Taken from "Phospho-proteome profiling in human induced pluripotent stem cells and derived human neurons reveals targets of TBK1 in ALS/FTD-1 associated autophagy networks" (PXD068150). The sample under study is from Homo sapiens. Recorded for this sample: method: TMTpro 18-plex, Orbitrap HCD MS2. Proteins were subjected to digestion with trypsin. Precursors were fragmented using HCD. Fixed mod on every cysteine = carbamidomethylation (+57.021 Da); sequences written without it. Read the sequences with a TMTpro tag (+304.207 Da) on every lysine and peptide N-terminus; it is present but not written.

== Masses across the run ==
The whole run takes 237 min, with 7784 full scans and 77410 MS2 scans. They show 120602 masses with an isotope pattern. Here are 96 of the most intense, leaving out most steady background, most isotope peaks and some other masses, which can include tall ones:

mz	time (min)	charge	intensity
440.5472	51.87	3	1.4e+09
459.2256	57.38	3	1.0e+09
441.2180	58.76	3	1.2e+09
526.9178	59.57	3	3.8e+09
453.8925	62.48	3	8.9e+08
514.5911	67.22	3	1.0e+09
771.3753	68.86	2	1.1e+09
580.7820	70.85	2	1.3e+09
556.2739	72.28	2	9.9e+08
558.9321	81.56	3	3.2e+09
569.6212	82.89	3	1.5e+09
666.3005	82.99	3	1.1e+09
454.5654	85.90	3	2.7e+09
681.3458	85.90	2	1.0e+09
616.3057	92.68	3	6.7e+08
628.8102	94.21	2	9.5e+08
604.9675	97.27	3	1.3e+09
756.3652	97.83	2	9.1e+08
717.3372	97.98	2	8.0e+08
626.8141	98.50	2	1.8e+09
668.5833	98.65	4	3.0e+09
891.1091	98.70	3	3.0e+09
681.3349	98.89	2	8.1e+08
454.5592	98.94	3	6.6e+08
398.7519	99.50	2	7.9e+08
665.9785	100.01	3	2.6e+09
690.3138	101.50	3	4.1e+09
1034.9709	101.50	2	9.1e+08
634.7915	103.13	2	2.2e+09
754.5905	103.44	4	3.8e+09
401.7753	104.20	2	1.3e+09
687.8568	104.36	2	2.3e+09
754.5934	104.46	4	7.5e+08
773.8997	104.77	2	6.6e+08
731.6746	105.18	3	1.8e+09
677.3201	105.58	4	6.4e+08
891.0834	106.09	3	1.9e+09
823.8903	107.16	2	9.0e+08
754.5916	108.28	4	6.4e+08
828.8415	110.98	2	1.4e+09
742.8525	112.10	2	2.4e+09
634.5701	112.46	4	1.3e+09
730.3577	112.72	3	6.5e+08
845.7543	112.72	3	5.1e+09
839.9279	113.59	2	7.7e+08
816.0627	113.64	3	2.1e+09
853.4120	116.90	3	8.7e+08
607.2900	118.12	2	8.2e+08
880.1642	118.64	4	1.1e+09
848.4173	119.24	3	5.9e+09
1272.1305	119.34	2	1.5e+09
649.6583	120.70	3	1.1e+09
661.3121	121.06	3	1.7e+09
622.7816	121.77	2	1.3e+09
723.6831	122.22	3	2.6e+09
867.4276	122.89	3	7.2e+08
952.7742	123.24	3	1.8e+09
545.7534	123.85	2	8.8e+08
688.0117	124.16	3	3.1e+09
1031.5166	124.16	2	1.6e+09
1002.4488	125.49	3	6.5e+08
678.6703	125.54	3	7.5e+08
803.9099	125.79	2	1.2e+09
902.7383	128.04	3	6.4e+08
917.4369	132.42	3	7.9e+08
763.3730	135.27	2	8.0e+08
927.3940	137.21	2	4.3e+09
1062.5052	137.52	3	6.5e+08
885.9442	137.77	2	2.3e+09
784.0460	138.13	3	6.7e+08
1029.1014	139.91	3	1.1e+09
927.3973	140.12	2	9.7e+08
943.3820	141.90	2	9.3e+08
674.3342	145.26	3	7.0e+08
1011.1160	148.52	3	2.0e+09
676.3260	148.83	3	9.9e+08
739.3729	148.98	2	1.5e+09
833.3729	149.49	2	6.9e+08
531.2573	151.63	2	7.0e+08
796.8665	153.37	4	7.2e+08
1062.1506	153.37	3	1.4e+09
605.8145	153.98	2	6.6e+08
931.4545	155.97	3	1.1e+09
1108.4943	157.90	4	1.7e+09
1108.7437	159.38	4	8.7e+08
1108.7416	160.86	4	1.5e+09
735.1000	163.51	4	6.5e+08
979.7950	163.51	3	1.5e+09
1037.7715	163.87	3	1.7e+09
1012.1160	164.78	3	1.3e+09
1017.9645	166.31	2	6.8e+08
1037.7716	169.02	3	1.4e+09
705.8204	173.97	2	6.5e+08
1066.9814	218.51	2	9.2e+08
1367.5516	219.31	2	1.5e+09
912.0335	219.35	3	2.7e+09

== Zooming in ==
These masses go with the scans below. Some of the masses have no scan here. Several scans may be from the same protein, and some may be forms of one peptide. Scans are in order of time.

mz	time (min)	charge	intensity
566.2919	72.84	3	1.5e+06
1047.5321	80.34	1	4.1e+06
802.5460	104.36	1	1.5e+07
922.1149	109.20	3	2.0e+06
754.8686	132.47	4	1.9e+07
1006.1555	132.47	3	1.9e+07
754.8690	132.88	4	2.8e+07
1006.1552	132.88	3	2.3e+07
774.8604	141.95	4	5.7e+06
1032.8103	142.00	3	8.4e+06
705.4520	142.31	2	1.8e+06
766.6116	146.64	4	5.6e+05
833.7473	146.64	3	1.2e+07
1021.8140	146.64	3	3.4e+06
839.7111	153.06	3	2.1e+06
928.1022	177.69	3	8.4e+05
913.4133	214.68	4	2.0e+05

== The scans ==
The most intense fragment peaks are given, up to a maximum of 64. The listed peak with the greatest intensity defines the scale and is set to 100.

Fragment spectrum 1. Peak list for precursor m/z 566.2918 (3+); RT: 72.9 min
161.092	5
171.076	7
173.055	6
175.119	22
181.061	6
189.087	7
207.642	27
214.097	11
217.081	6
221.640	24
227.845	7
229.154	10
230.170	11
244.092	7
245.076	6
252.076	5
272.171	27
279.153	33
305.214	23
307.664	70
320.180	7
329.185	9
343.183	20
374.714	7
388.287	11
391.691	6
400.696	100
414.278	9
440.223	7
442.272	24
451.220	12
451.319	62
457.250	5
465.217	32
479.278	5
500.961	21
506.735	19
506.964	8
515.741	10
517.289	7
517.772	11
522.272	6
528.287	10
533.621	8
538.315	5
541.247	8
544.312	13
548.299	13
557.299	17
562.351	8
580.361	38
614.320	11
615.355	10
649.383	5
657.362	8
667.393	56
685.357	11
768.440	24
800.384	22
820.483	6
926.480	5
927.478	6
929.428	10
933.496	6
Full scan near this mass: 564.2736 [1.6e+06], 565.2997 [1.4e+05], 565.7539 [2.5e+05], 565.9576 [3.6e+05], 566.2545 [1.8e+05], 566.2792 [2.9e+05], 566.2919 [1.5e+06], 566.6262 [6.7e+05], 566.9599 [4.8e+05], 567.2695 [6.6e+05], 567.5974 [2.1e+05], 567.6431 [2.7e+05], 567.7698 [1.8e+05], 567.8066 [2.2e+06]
Fragment assignments: 400.696 (b5++), 307.664 (b3++), 451.319 (y1), 667.393 (y3), 580.361 (y2), 279.153 (b2++), 465.217 (b6++), 442.272 (b1), 768.440 (y4), 221.640 (b1++), 305.214 (cleaved tag), 800.384 (b5), 343.183 (b4++), 506.735 (b7-H2O++), 557.299 (b2), 614.320 (b3), 685.357 (b4), 929.428 (b6), 515.741 (b7++), 414.278 (a1), 562.351 (y2-H2O), 657.362 (a4), 189.087 (TS internal), 171.076 (TS-H2O internal), 244.092 (DGA internal), 217.081 (SE internal), 391.691 (b5-H2O++), 173.055 (DG internal), 245.076 (DE internal), 161.092 (TS-CO internal), 649.383 (y3-H2O)
Possible peptides:
  HDGADETSEK [99%]
Source protein: Isoform 2 of Protein SET (SET, Q01105-2)

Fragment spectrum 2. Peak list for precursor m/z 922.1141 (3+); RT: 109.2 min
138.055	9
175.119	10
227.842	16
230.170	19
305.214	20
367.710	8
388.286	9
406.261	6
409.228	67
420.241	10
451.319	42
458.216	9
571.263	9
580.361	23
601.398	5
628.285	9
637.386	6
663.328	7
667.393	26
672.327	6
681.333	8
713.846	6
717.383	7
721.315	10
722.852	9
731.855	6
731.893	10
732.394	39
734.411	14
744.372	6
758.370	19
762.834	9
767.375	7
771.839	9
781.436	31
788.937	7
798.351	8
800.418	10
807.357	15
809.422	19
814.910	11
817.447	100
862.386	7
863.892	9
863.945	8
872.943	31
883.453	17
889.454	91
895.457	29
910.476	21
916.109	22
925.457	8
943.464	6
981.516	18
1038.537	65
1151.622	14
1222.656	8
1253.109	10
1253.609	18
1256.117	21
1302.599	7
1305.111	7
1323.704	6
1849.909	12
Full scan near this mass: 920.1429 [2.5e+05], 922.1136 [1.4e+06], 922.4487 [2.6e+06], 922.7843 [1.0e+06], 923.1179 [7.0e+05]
Fragment assignments: 817.447 (b5-H3PO4), 889.454 (prec-H3PO4+++), 409.228 (b5-H3PO4++), 1038.537 (y7), 451.319 (y1), 781.436 (y4), 667.393 (y3), 580.361 (y2), 916.109 (prec-H2O+++), 910.476 (y5), 305.214 (cleaved tag), 758.370 (b12-H3PO4++), 981.516 (y6), 807.357 (b12++), 734.411 (b4), 1151.622 (y8), 1849.909 (y15), 814.910 (b13-H3PO4++), 721.315 (b10++), 722.852 (b11-H3PO4++), 571.263 (b7++), 762.834 (b11-H2O++), 863.892 (b13++), 771.839 (b11++), 458.216 (b5++), 628.285 (b8++), 1222.656 (y9), 798.351 (b12-H2O++), 925.457 (y15++), 367.710 (b4++), 717.383 (b4-NH3), 1323.704 (y10), 406.261 (b1), 672.327 (b10-H3PO4++), 943.464 (b16-H3PO4++)
Possible peptides:
  TGRDT(ph)PENGETAIGAENSEK [99%]
Source protein: Formin-binding protein 4 (FNBP4, Q8N3X1)

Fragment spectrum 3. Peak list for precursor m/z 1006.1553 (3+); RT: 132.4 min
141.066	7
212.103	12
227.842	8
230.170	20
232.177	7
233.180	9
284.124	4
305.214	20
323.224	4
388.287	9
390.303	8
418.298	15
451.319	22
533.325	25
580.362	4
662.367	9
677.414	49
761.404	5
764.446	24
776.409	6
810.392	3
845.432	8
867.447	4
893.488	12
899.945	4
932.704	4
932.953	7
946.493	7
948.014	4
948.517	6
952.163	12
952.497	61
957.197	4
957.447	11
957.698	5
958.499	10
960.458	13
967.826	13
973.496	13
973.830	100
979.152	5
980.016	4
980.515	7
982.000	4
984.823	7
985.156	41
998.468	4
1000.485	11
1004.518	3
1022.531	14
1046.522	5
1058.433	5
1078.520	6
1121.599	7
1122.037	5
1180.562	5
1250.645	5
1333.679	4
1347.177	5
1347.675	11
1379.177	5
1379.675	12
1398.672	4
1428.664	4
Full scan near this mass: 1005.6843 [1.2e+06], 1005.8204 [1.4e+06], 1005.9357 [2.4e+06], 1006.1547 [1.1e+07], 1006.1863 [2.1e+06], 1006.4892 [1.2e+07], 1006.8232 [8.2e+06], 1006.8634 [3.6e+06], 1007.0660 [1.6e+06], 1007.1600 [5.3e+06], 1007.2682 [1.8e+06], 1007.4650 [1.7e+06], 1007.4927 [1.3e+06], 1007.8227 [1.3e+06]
Fragment assignments: 677.414 (y3), 533.325 (b2), 764.446 (y4), 451.319 (y1), 305.214 (cleaved tag), 418.298 (b1), 1022.531 (y6), 973.496 (prec-H3PO4+++), 960.458 (b6-H3PO4), 1379.675 (y9-H2O), 893.488 (y5), 1000.485 (prec-NH3+++), 662.367 (b3), 845.432 (b5-H3PO4), 390.303 (a1), 980.515 (y11++ M+1), 1121.599 (y7), 984.823 (prec-CH4SO+++), 776.409 (b4), 948.517 (y11-CH4SO++ M+1), 761.404 (b8-H3PO4++), 1250.645 (y8), 1058.433 (b6), 580.362 (y2), 980.016 (y11++), 948.014 (y11-CH4SO++), 1333.679 (y9-CH4SO), 810.392 (b8++), 1004.518 (y6-H2O)
Possible peptides:
  IDENS(ph)DKEM(ox)EVEESPEK [99%]
Source protein: Formin-binding protein 4 (FNBP4, Q8N3X1)

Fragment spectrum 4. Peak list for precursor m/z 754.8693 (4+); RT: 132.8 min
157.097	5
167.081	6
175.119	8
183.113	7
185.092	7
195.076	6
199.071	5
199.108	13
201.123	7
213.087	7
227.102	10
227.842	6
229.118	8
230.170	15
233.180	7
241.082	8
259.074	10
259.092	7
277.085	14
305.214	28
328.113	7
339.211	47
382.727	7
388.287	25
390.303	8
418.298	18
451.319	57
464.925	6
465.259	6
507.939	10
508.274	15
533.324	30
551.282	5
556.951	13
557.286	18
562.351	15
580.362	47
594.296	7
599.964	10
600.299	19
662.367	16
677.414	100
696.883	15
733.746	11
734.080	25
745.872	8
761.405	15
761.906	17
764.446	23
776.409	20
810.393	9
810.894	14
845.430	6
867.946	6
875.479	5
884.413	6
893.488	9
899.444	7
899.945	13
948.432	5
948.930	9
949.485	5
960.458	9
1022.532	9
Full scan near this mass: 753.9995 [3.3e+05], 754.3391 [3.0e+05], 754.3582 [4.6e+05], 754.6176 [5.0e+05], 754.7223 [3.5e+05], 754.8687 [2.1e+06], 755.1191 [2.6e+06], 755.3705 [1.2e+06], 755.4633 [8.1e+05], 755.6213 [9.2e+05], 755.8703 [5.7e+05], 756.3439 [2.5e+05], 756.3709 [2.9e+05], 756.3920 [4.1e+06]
Same neutral mass as scan 3, at another charge and at about the same time. Shared peaks include scan 3's b4, b8++, y1, y2, y3, y4, y5 and y6.
Fragment assignments: 677.414 (y3), 451.319 (y1), 580.362 (y2), 339.211 (y3++), 533.324 (b2), 305.214 (cleaved tag), 764.446 (y4), 776.409 (b4), 418.298 (b1), 761.906 (b8-H3PO4++ M+1), 662.367 (b3), 562.351 (y2-H2O), 761.405 (b8-H3PO4++), 696.883 (b7-H3PO4++), 277.085 (EM(ox) internal), 810.894 (b8++ M+1), 899.945 (b10-H3PO4++ M+1), 199.108 (PE-CO internal), 227.102 (PE internal), 259.074 (EM(ox)-H2O internal), 960.458 (b6-H3PO4), 1022.532 (y6), 893.488 (y5), 810.393 (b8++), 948.930 (b10++ M+1), 745.872 (b7++), 241.082 (EE-H2O internal), 229.118 (EV internal), 390.303 (a1), 382.727 (y4++), 185.092 (SP internal), 259.092 (EE internal), 899.444 (b10-H3PO4++), 201.123 (EV-CO internal), 167.081 (SP-H2O internal), 845.430 (b5-H3PO4), 157.097 (SP-CO internal), 948.432 (b10++), 875.479 (y5-H2O)
Possible peptides:
  IDENS(ph)DKEM(ox)EVEESPEK [99%]
Source protein: Formin-binding protein 4 (FNBP4, Q8N3X1)

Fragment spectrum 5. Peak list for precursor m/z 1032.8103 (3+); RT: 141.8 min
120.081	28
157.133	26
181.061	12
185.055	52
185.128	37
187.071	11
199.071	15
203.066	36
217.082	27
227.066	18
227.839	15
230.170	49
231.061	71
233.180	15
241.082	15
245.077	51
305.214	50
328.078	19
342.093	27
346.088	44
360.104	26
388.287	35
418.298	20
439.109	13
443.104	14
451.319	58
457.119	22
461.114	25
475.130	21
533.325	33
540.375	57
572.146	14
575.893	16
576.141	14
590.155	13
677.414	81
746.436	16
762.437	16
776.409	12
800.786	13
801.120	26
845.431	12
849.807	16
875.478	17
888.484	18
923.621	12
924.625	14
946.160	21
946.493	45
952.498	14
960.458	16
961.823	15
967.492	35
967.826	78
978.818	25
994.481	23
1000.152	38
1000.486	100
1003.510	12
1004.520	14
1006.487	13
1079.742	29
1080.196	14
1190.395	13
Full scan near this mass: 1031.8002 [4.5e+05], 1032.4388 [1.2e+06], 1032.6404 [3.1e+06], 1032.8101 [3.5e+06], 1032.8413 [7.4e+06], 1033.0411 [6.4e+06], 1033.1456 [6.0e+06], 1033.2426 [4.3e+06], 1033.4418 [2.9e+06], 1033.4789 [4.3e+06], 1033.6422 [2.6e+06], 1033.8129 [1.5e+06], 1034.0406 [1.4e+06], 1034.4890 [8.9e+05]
Relative to scan 4, this peptide measures about 79.96 Da heavier. Recurring here: scan 4's b1, b2, b4, y1 and y3.
Fragment assignments: 1000.486 (prec-H3PO4+++ M+1), 677.414 (y3), 451.319 (y1), 305.214 (cleaved tag), 1000.152 (prec-H3PO4+++), 533.325 (b2), 418.298 (b1), 875.478 (y5-H3PO4), 960.458 (b6-H3PO4), 746.436 (y4-H3PO4), 1004.520 (y6-H3PO4), 776.409 (b4), 845.431 (b5-H3PO4)
Possible peptides:
  IDENS(ph)DKEM(ox)EVEES(ph)PEK [99%]
Source protein: Formin-binding protein 4 (FNBP4, Q8N3X1)

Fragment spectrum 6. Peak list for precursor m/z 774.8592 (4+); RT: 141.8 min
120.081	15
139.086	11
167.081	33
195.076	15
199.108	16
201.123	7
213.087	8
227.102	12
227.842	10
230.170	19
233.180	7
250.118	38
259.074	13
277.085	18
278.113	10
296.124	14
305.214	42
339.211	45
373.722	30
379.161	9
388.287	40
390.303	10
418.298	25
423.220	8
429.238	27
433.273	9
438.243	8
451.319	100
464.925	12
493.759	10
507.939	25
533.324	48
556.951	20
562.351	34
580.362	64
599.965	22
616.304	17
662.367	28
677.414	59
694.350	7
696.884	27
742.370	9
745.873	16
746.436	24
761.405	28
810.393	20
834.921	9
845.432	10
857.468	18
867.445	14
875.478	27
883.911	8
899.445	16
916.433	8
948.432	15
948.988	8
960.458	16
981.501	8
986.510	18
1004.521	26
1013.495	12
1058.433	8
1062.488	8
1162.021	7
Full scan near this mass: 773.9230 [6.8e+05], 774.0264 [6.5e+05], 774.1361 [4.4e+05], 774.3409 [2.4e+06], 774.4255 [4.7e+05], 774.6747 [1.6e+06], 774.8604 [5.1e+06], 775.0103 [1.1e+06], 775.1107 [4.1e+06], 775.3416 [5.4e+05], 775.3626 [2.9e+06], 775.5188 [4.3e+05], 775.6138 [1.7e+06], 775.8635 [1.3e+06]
Same neutral mass as scan 5, at another charge and at about the same time. Shared peaks include that scan's b1, b2, y1 and y3.
Fragment assignments: 451.319 (y1), 580.362 (y2), 677.414 (y3), 533.324 (b2), 339.211 (y3++), 305.214 (cleaved tag), 562.351 (y2-H2O), 373.722 (y4-H3PO4++), 761.405 (b8-H3PO4++), 662.367 (b3), 875.478 (y5-H3PO4), 696.884 (b7-H3PO4++), 1004.521 (y6-H3PO4), 418.298 (b1), 746.436 (y4-H3PO4), 810.393 (b8++), 277.085 (EM(ox) internal), 199.108 (PE-CO internal), 745.873 (b7++), 899.445 (b10-H3PO4++), 960.458 (b6-H3PO4), 948.432 (b10++), 259.074 (EM(ox)-H2O internal), 227.102 (PE internal), 1013.495 (b12-H3PO4++), 845.432 (b5-H3PO4), 390.303 (a1), 834.921 (b9-H3PO4++), 883.911 (b9++), 1062.488 (b12++), 438.243 (y5-H3PO4++), 1058.433 (b6)
Possible peptides:
  IDENS(ph)DKEM(ox)EVEES(ph)PEK [99%]
Source protein: Formin-binding protein 4 (FNBP4, Q8N3X1)

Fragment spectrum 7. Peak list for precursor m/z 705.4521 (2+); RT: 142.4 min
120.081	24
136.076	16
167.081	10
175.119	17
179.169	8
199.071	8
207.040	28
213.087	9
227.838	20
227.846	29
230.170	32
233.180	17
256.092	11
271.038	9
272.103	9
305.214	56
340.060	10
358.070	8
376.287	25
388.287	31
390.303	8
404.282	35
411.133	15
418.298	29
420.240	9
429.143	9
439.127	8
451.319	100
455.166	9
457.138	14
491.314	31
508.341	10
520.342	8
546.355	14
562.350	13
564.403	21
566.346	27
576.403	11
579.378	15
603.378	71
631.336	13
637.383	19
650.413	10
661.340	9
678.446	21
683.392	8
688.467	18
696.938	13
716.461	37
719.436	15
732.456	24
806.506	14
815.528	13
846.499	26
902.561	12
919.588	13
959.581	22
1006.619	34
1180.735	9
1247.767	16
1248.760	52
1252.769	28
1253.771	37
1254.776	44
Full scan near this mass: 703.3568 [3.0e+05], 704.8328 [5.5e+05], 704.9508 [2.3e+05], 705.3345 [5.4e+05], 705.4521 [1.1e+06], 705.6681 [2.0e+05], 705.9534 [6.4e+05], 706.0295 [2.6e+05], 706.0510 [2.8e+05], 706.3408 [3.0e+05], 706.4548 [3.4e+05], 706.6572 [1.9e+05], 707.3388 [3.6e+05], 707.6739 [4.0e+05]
Fragment assignments: 451.319 (y1), 305.214 (cleaved tag), 404.282 (b1), 1006.619 (y6), 491.314 (b2), 846.499 (b5), 376.287 (a1), 732.456 (b4), 959.581 (b6), 564.403 (y2), 678.446 (y3), 806.506 (y4), 696.938 (prec-NH3++), 919.588 (y5), 902.561 (y5-NH3), 576.403 (a3)
Possible peptides:
  VSLQNLK [99%]
Source protein: Zinc finger HIT domain-containing protein 3 (ZNHIT3, Q15649)

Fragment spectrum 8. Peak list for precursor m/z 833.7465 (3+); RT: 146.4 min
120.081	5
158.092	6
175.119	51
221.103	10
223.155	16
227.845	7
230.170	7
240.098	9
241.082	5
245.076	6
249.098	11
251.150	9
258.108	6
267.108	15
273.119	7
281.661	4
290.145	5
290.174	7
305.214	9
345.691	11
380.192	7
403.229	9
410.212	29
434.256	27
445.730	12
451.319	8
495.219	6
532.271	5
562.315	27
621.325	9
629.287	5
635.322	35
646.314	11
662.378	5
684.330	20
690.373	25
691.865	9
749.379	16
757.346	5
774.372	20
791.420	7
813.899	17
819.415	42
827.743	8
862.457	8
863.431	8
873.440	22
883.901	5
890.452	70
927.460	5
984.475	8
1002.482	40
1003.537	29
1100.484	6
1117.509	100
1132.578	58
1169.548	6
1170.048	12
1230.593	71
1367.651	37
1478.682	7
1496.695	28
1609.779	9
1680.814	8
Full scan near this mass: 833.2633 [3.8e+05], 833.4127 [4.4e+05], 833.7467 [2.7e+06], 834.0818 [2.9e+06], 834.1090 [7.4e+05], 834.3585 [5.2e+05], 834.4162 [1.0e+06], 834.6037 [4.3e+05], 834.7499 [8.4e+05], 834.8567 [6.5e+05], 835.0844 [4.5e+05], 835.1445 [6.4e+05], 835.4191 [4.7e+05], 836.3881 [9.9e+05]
Fragment assignments: 1117.509 (y9), 1230.593 (y10), 890.452 (b5), 1132.578 (b7), 175.119 (y1), 819.415 (b4), 1002.482 (y8), 1367.651 (y11), 635.322 (b8++), 1003.537 (b6), 1496.695 (y12), 434.256 (b1), 562.315 (b2), 690.373 (b3), 873.440 (y7), 684.330 (y11++), 774.372 (y6), 813.899 (b11++), 749.379 (b10++), 223.155 (HI-CO internal), 267.108 (EH internal), 249.098 (EH-H2O internal), 646.314 (y5), 240.098 (QE-H2O internal), 305.214 (cleaved tag), 251.150 (HI internal), 691.865 (b9++), 403.229 (y3), 1609.779 (y13), 827.743 (prec-H2O+++), 984.475 (b14++), 1680.814 (y14), 862.457 (a5), 863.431 (b12++), 791.420 (a4), 273.119 (y2-NH3), 380.192 (IEH internal), 1478.682 (y12-H2O), 1100.484 (y9-NH3), 158.092 (y1-NH3), 495.219 (EHID internal), 245.076 (DE internal), 258.108 (QE internal), 532.271 (y4), 662.378 (a3), 290.145 (y2), 757.346 (y6-NH3), 927.460 (b13++), 629.287 (y5-NH3)
Possible peptides:
  EQQEAIEHIDEVQNEIDR [99%]
Source protein: Isoform 2 of Protein SET (SET, Q01105-2) (or a close relative)

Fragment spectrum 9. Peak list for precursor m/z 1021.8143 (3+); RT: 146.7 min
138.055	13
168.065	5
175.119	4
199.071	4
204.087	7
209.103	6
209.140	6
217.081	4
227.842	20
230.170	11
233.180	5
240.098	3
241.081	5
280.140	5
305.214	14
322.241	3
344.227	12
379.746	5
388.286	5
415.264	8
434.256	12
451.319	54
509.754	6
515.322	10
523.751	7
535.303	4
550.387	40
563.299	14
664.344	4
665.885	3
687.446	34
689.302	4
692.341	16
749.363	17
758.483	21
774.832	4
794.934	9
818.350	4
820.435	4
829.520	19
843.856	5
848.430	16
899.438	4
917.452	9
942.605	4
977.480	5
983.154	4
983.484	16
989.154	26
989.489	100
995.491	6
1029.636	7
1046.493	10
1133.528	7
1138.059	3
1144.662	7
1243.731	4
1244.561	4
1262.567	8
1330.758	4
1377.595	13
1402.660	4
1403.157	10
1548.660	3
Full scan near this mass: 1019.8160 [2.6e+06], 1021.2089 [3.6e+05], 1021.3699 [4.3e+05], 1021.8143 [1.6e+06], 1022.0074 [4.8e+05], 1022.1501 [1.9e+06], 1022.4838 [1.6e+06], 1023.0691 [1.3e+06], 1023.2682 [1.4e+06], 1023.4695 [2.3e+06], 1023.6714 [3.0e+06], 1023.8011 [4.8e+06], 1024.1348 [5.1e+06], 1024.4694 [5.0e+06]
Fragment assignments: 451.319 (y1), 550.387 (y2), 687.446 (y3), 989.154 (prec-H3PO4+++), 758.483 (y4), 829.520 (y5), 749.363 (b4), 848.430 (b5), 692.341 (b3), 305.214 (cleaved tag), 563.299 (b2), 1377.595 (b10-H3PO4), 434.256 (b1), 344.227 (y3++), 1046.493 (b7-H3PO4), 515.322 (y7++), 917.452 (b6-H3PO4), 794.934 (y14++), 415.264 (y5++), 1262.567 (b9-H3PO4), 1144.662 (y8), 1029.636 (y7), 1133.528 (b8-H3PO4), 209.103 (AH internal), 280.140 (AAH internal), 379.746 (y4++), 820.435 (a5), 1243.731 (y9), 199.071 (ES-H2O internal), 664.344 (a3), 1330.758 (y10), 942.605 (y6), 535.303 (a2), 217.081 (ES internal), 1548.660 (b13-H3PO4), 665.885 (y10++)
Possible peptides:
  EEEGVS(ph)ESEDGGGSSVDSLAAHVK [85%]
  EEEGVSES(ph)EDGGGSSVDSLAAHVK [10%]
The fragments leave the site open.
Source protein: Centrosome-associated protein ALMS1 (ALMS1, Q8TCU4)

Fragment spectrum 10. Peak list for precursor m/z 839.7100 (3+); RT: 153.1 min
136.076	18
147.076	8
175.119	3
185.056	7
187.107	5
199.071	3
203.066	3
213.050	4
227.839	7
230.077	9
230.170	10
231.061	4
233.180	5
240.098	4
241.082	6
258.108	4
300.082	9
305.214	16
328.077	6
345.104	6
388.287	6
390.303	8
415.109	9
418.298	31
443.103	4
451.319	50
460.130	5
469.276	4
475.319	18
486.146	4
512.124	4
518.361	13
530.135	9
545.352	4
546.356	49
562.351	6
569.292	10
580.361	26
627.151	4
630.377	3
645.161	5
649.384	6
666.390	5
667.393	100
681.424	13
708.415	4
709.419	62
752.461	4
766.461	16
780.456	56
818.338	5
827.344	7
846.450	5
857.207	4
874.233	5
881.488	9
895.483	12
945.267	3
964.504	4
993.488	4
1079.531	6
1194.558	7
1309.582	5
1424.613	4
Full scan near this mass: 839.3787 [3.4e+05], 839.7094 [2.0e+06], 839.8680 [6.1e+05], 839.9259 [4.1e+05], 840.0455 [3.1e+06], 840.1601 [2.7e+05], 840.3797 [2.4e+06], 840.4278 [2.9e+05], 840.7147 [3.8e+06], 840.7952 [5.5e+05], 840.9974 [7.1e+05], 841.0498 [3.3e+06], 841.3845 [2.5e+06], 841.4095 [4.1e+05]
Fragment assignments: 667.393 (y3), 709.419 (b4), 780.456 (b5), 451.319 (y1), 546.356 (b3), 418.298 (b1), 580.361 (y2), 136.076 (immonium Y), 475.319 (b2), 766.461 (y4), 305.214 (cleaved tag), 681.424 (a4), 518.361 (a3), 895.483 (b6), 230.077 (DN internal), 881.488 (y5), 390.303 (a1), 1194.558 (b9-H3PO4), 562.351 (y2-H2O), 1079.531 (b8-H3PO4), 345.104 (DDN internal), 649.384 (y3-H2O), 187.107 (VS internal), 460.130 (DDDN internal), 1309.582 (b10-H3PO4), 752.461 (a5), 964.504 (b7-H3PO4), 1424.613 (b11-H3PO4), 231.061 (DD internal), 203.066 (DD-CO internal)
Possible peptides:
  LGAYADS(ph)DDDDNDVSEK [99%]
Source protein: Formin-binding protein 4 (FNBP4, Q8N3X1)

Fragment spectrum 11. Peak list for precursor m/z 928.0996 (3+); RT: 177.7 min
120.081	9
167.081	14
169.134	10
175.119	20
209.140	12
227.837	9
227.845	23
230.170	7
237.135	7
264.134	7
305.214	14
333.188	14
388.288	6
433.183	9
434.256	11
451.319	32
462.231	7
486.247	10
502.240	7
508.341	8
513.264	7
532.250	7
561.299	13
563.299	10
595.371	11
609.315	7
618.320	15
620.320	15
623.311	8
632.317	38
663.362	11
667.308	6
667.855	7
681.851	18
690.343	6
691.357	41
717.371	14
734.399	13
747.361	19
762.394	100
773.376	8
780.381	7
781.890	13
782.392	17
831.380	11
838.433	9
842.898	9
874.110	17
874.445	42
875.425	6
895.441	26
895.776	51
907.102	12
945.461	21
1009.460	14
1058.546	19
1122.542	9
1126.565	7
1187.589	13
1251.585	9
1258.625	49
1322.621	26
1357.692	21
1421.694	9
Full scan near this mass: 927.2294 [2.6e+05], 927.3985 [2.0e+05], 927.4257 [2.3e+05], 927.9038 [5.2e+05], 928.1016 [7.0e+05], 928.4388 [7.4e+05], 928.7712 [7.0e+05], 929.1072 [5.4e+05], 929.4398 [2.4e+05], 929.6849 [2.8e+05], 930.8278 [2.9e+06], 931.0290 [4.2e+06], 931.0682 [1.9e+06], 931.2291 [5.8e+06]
Fragment assignments: 762.394 (b5), 895.776 (prec-H3PO4+++ M+1), 1258.625 (y12-CH4SO), 691.357 (b4), 632.317 (b10-H3PO4++), 895.441 (prec-H3PO4+++), 1322.621 (y12), 945.461 (y9-CH4SO), 1357.692 (y13-CH4SO), 175.119 (y1), 1058.546 (y10-CH4SO), 681.851 (b11-H3PO4++), 782.392 (b13-H3PO4++ M+1), 620.320 (b3), 717.371 (b12-H3PO4++), 305.214 (cleaved tag), 333.188 (y3), 1009.460 (y9), 1187.589 (y11-CH4SO), 734.399 (a5), 781.890 (b13-H3PO4++), 561.299 (y5), 209.140 (HV-CO internal), 434.256 (b1), 663.362 (a4), 563.299 (b2), 1421.694 (y13), 1251.585 (y11), 1122.542 (y10), 838.433 (b14-H3PO4++), 773.376 (y7-CH4SO), 462.231 (y4), 237.135 (HV internal), 1126.565 (b9-H3PO4), 690.343 (y6)
Possible peptides:
  EEGAAPS(ph)PTHVAELATM(ox)EVESAR [95%]
Source protein: Sorting nexin-15 (SNX15, Q9NRS6)

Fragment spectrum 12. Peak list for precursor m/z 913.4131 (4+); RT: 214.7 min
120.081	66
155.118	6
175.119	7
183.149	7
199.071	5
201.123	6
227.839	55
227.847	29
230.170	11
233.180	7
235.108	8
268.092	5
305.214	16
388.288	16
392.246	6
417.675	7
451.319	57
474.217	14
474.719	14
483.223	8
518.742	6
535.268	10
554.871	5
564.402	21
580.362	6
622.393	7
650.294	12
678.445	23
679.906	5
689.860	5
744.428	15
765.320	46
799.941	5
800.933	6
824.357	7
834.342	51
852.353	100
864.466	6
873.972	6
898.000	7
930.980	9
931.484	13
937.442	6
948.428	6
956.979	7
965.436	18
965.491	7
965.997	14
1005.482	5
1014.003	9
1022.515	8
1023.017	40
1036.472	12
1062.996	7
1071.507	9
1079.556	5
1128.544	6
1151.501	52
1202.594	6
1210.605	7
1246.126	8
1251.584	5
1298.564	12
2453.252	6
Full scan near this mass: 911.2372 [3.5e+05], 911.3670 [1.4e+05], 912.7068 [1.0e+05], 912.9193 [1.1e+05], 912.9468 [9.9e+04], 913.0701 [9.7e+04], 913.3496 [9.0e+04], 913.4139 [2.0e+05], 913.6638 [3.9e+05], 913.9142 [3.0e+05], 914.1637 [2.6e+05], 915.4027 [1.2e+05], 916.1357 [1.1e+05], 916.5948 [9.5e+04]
Compared with scan 7, the neutral mass is about 2240.73 Da heavier. Recurring here: scan 7's y1, y2 and y3.
Fragment assignments: 852.353 (b5), 120.081 (immonium F), 451.319 (y1), 1151.501 (b8), 834.342 (b5-H2O), 765.320 (b4), 678.445 (y3), 564.402 (y2), 965.436 (b6), 305.214 (cleaved tag), 744.428 (y10-H3PO4++), 931.484 (y13-H3PO4++ M+1), 1298.564 (b9), 650.294 (b3), 1036.472 (b7), 535.268 (b2), 1071.507 (y15-H3PO4++), 930.980 (y13-H3PO4++), 622.393 (y8-H3PO4++), 824.357 (a5), 937.442 (a6), 392.246 (a1), 201.123 (SI internal), 679.906 (y9-H3PO4++)
Possible peptides:
  DDDDSIADFLNS(ph)DEEEDRVS(ph)LQNLK [99%]
Source protein: Zinc finger HIT domain-containing protein 3 (ZNHIT3, Q15649)

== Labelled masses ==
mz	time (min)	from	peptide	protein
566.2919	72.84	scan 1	HDGADETSEK	SET
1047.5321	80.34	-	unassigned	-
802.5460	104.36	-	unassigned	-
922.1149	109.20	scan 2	TGRDT(ph)PENGETAIGAENSEK	FNBP4
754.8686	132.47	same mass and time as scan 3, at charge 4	IDENS(ph)DKEM(ox)EVEESPEK	FNBP4
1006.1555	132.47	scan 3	IDENS(ph)DKEM(ox)EVEESPEK	FNBP4
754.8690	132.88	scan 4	IDENS(ph)DKEM(ox)EVEESPEK	FNBP4
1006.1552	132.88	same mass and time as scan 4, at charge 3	IDENS(ph)DKEM(ox)EVEESPEK	FNBP4
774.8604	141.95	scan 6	IDENS(ph)DKEM(ox)EVEES(ph)PEK	FNBP4
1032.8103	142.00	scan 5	IDENS(ph)DKEM(ox)EVEES(ph)PEK	FNBP4
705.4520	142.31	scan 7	VSLQNLK	ZNHIT3
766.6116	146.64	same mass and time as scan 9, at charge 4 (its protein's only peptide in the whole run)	EEEGVS(ph)ESEDGGGSSVDSLAAHVK (site uncertain)	ALMS1 (rests on one peptide)
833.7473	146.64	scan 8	EQQEAIEHIDEVQNEIDR	SET (or a close relative)
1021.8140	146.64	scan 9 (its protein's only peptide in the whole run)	EEEGVS(ph)ESEDGGGSSVDSLAAHVK (site uncertain)	ALMS1 (rests on one peptide)
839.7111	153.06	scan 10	LGAYADS(ph)DDDDNDVSEK	FNBP4
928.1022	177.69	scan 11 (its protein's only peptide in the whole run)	EEGAAPS(ph)PTHVAELATM(ox)EVESAR	SNX15 (rests on one peptide)
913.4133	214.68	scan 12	DDDDSIADFLNS(ph)DEEEDRVS(ph)LQNLK	ZNHIT3

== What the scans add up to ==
- Scans 1 and 8: 2 peptides of Isoform 2 of Protein SET (SET, Q01105-2). These scans cover residues 17-44 of its 277 residues. 1 of the peptides could also come from a close relative.
- Scans 2, 3, 4, 5, 6 and 10: 3 peptides of Formin-binding protein 4 (FNBP4, Q8N3X1). These scans cover residues 110-126 and 475-511 of its 1017 residues.
- Scans 7 and 12: 2 peptides of Zinc finger HIT domain-containing protein 3 (ZNHIT3, Q15649). These scans cover residues 69-93 of its 155 residues.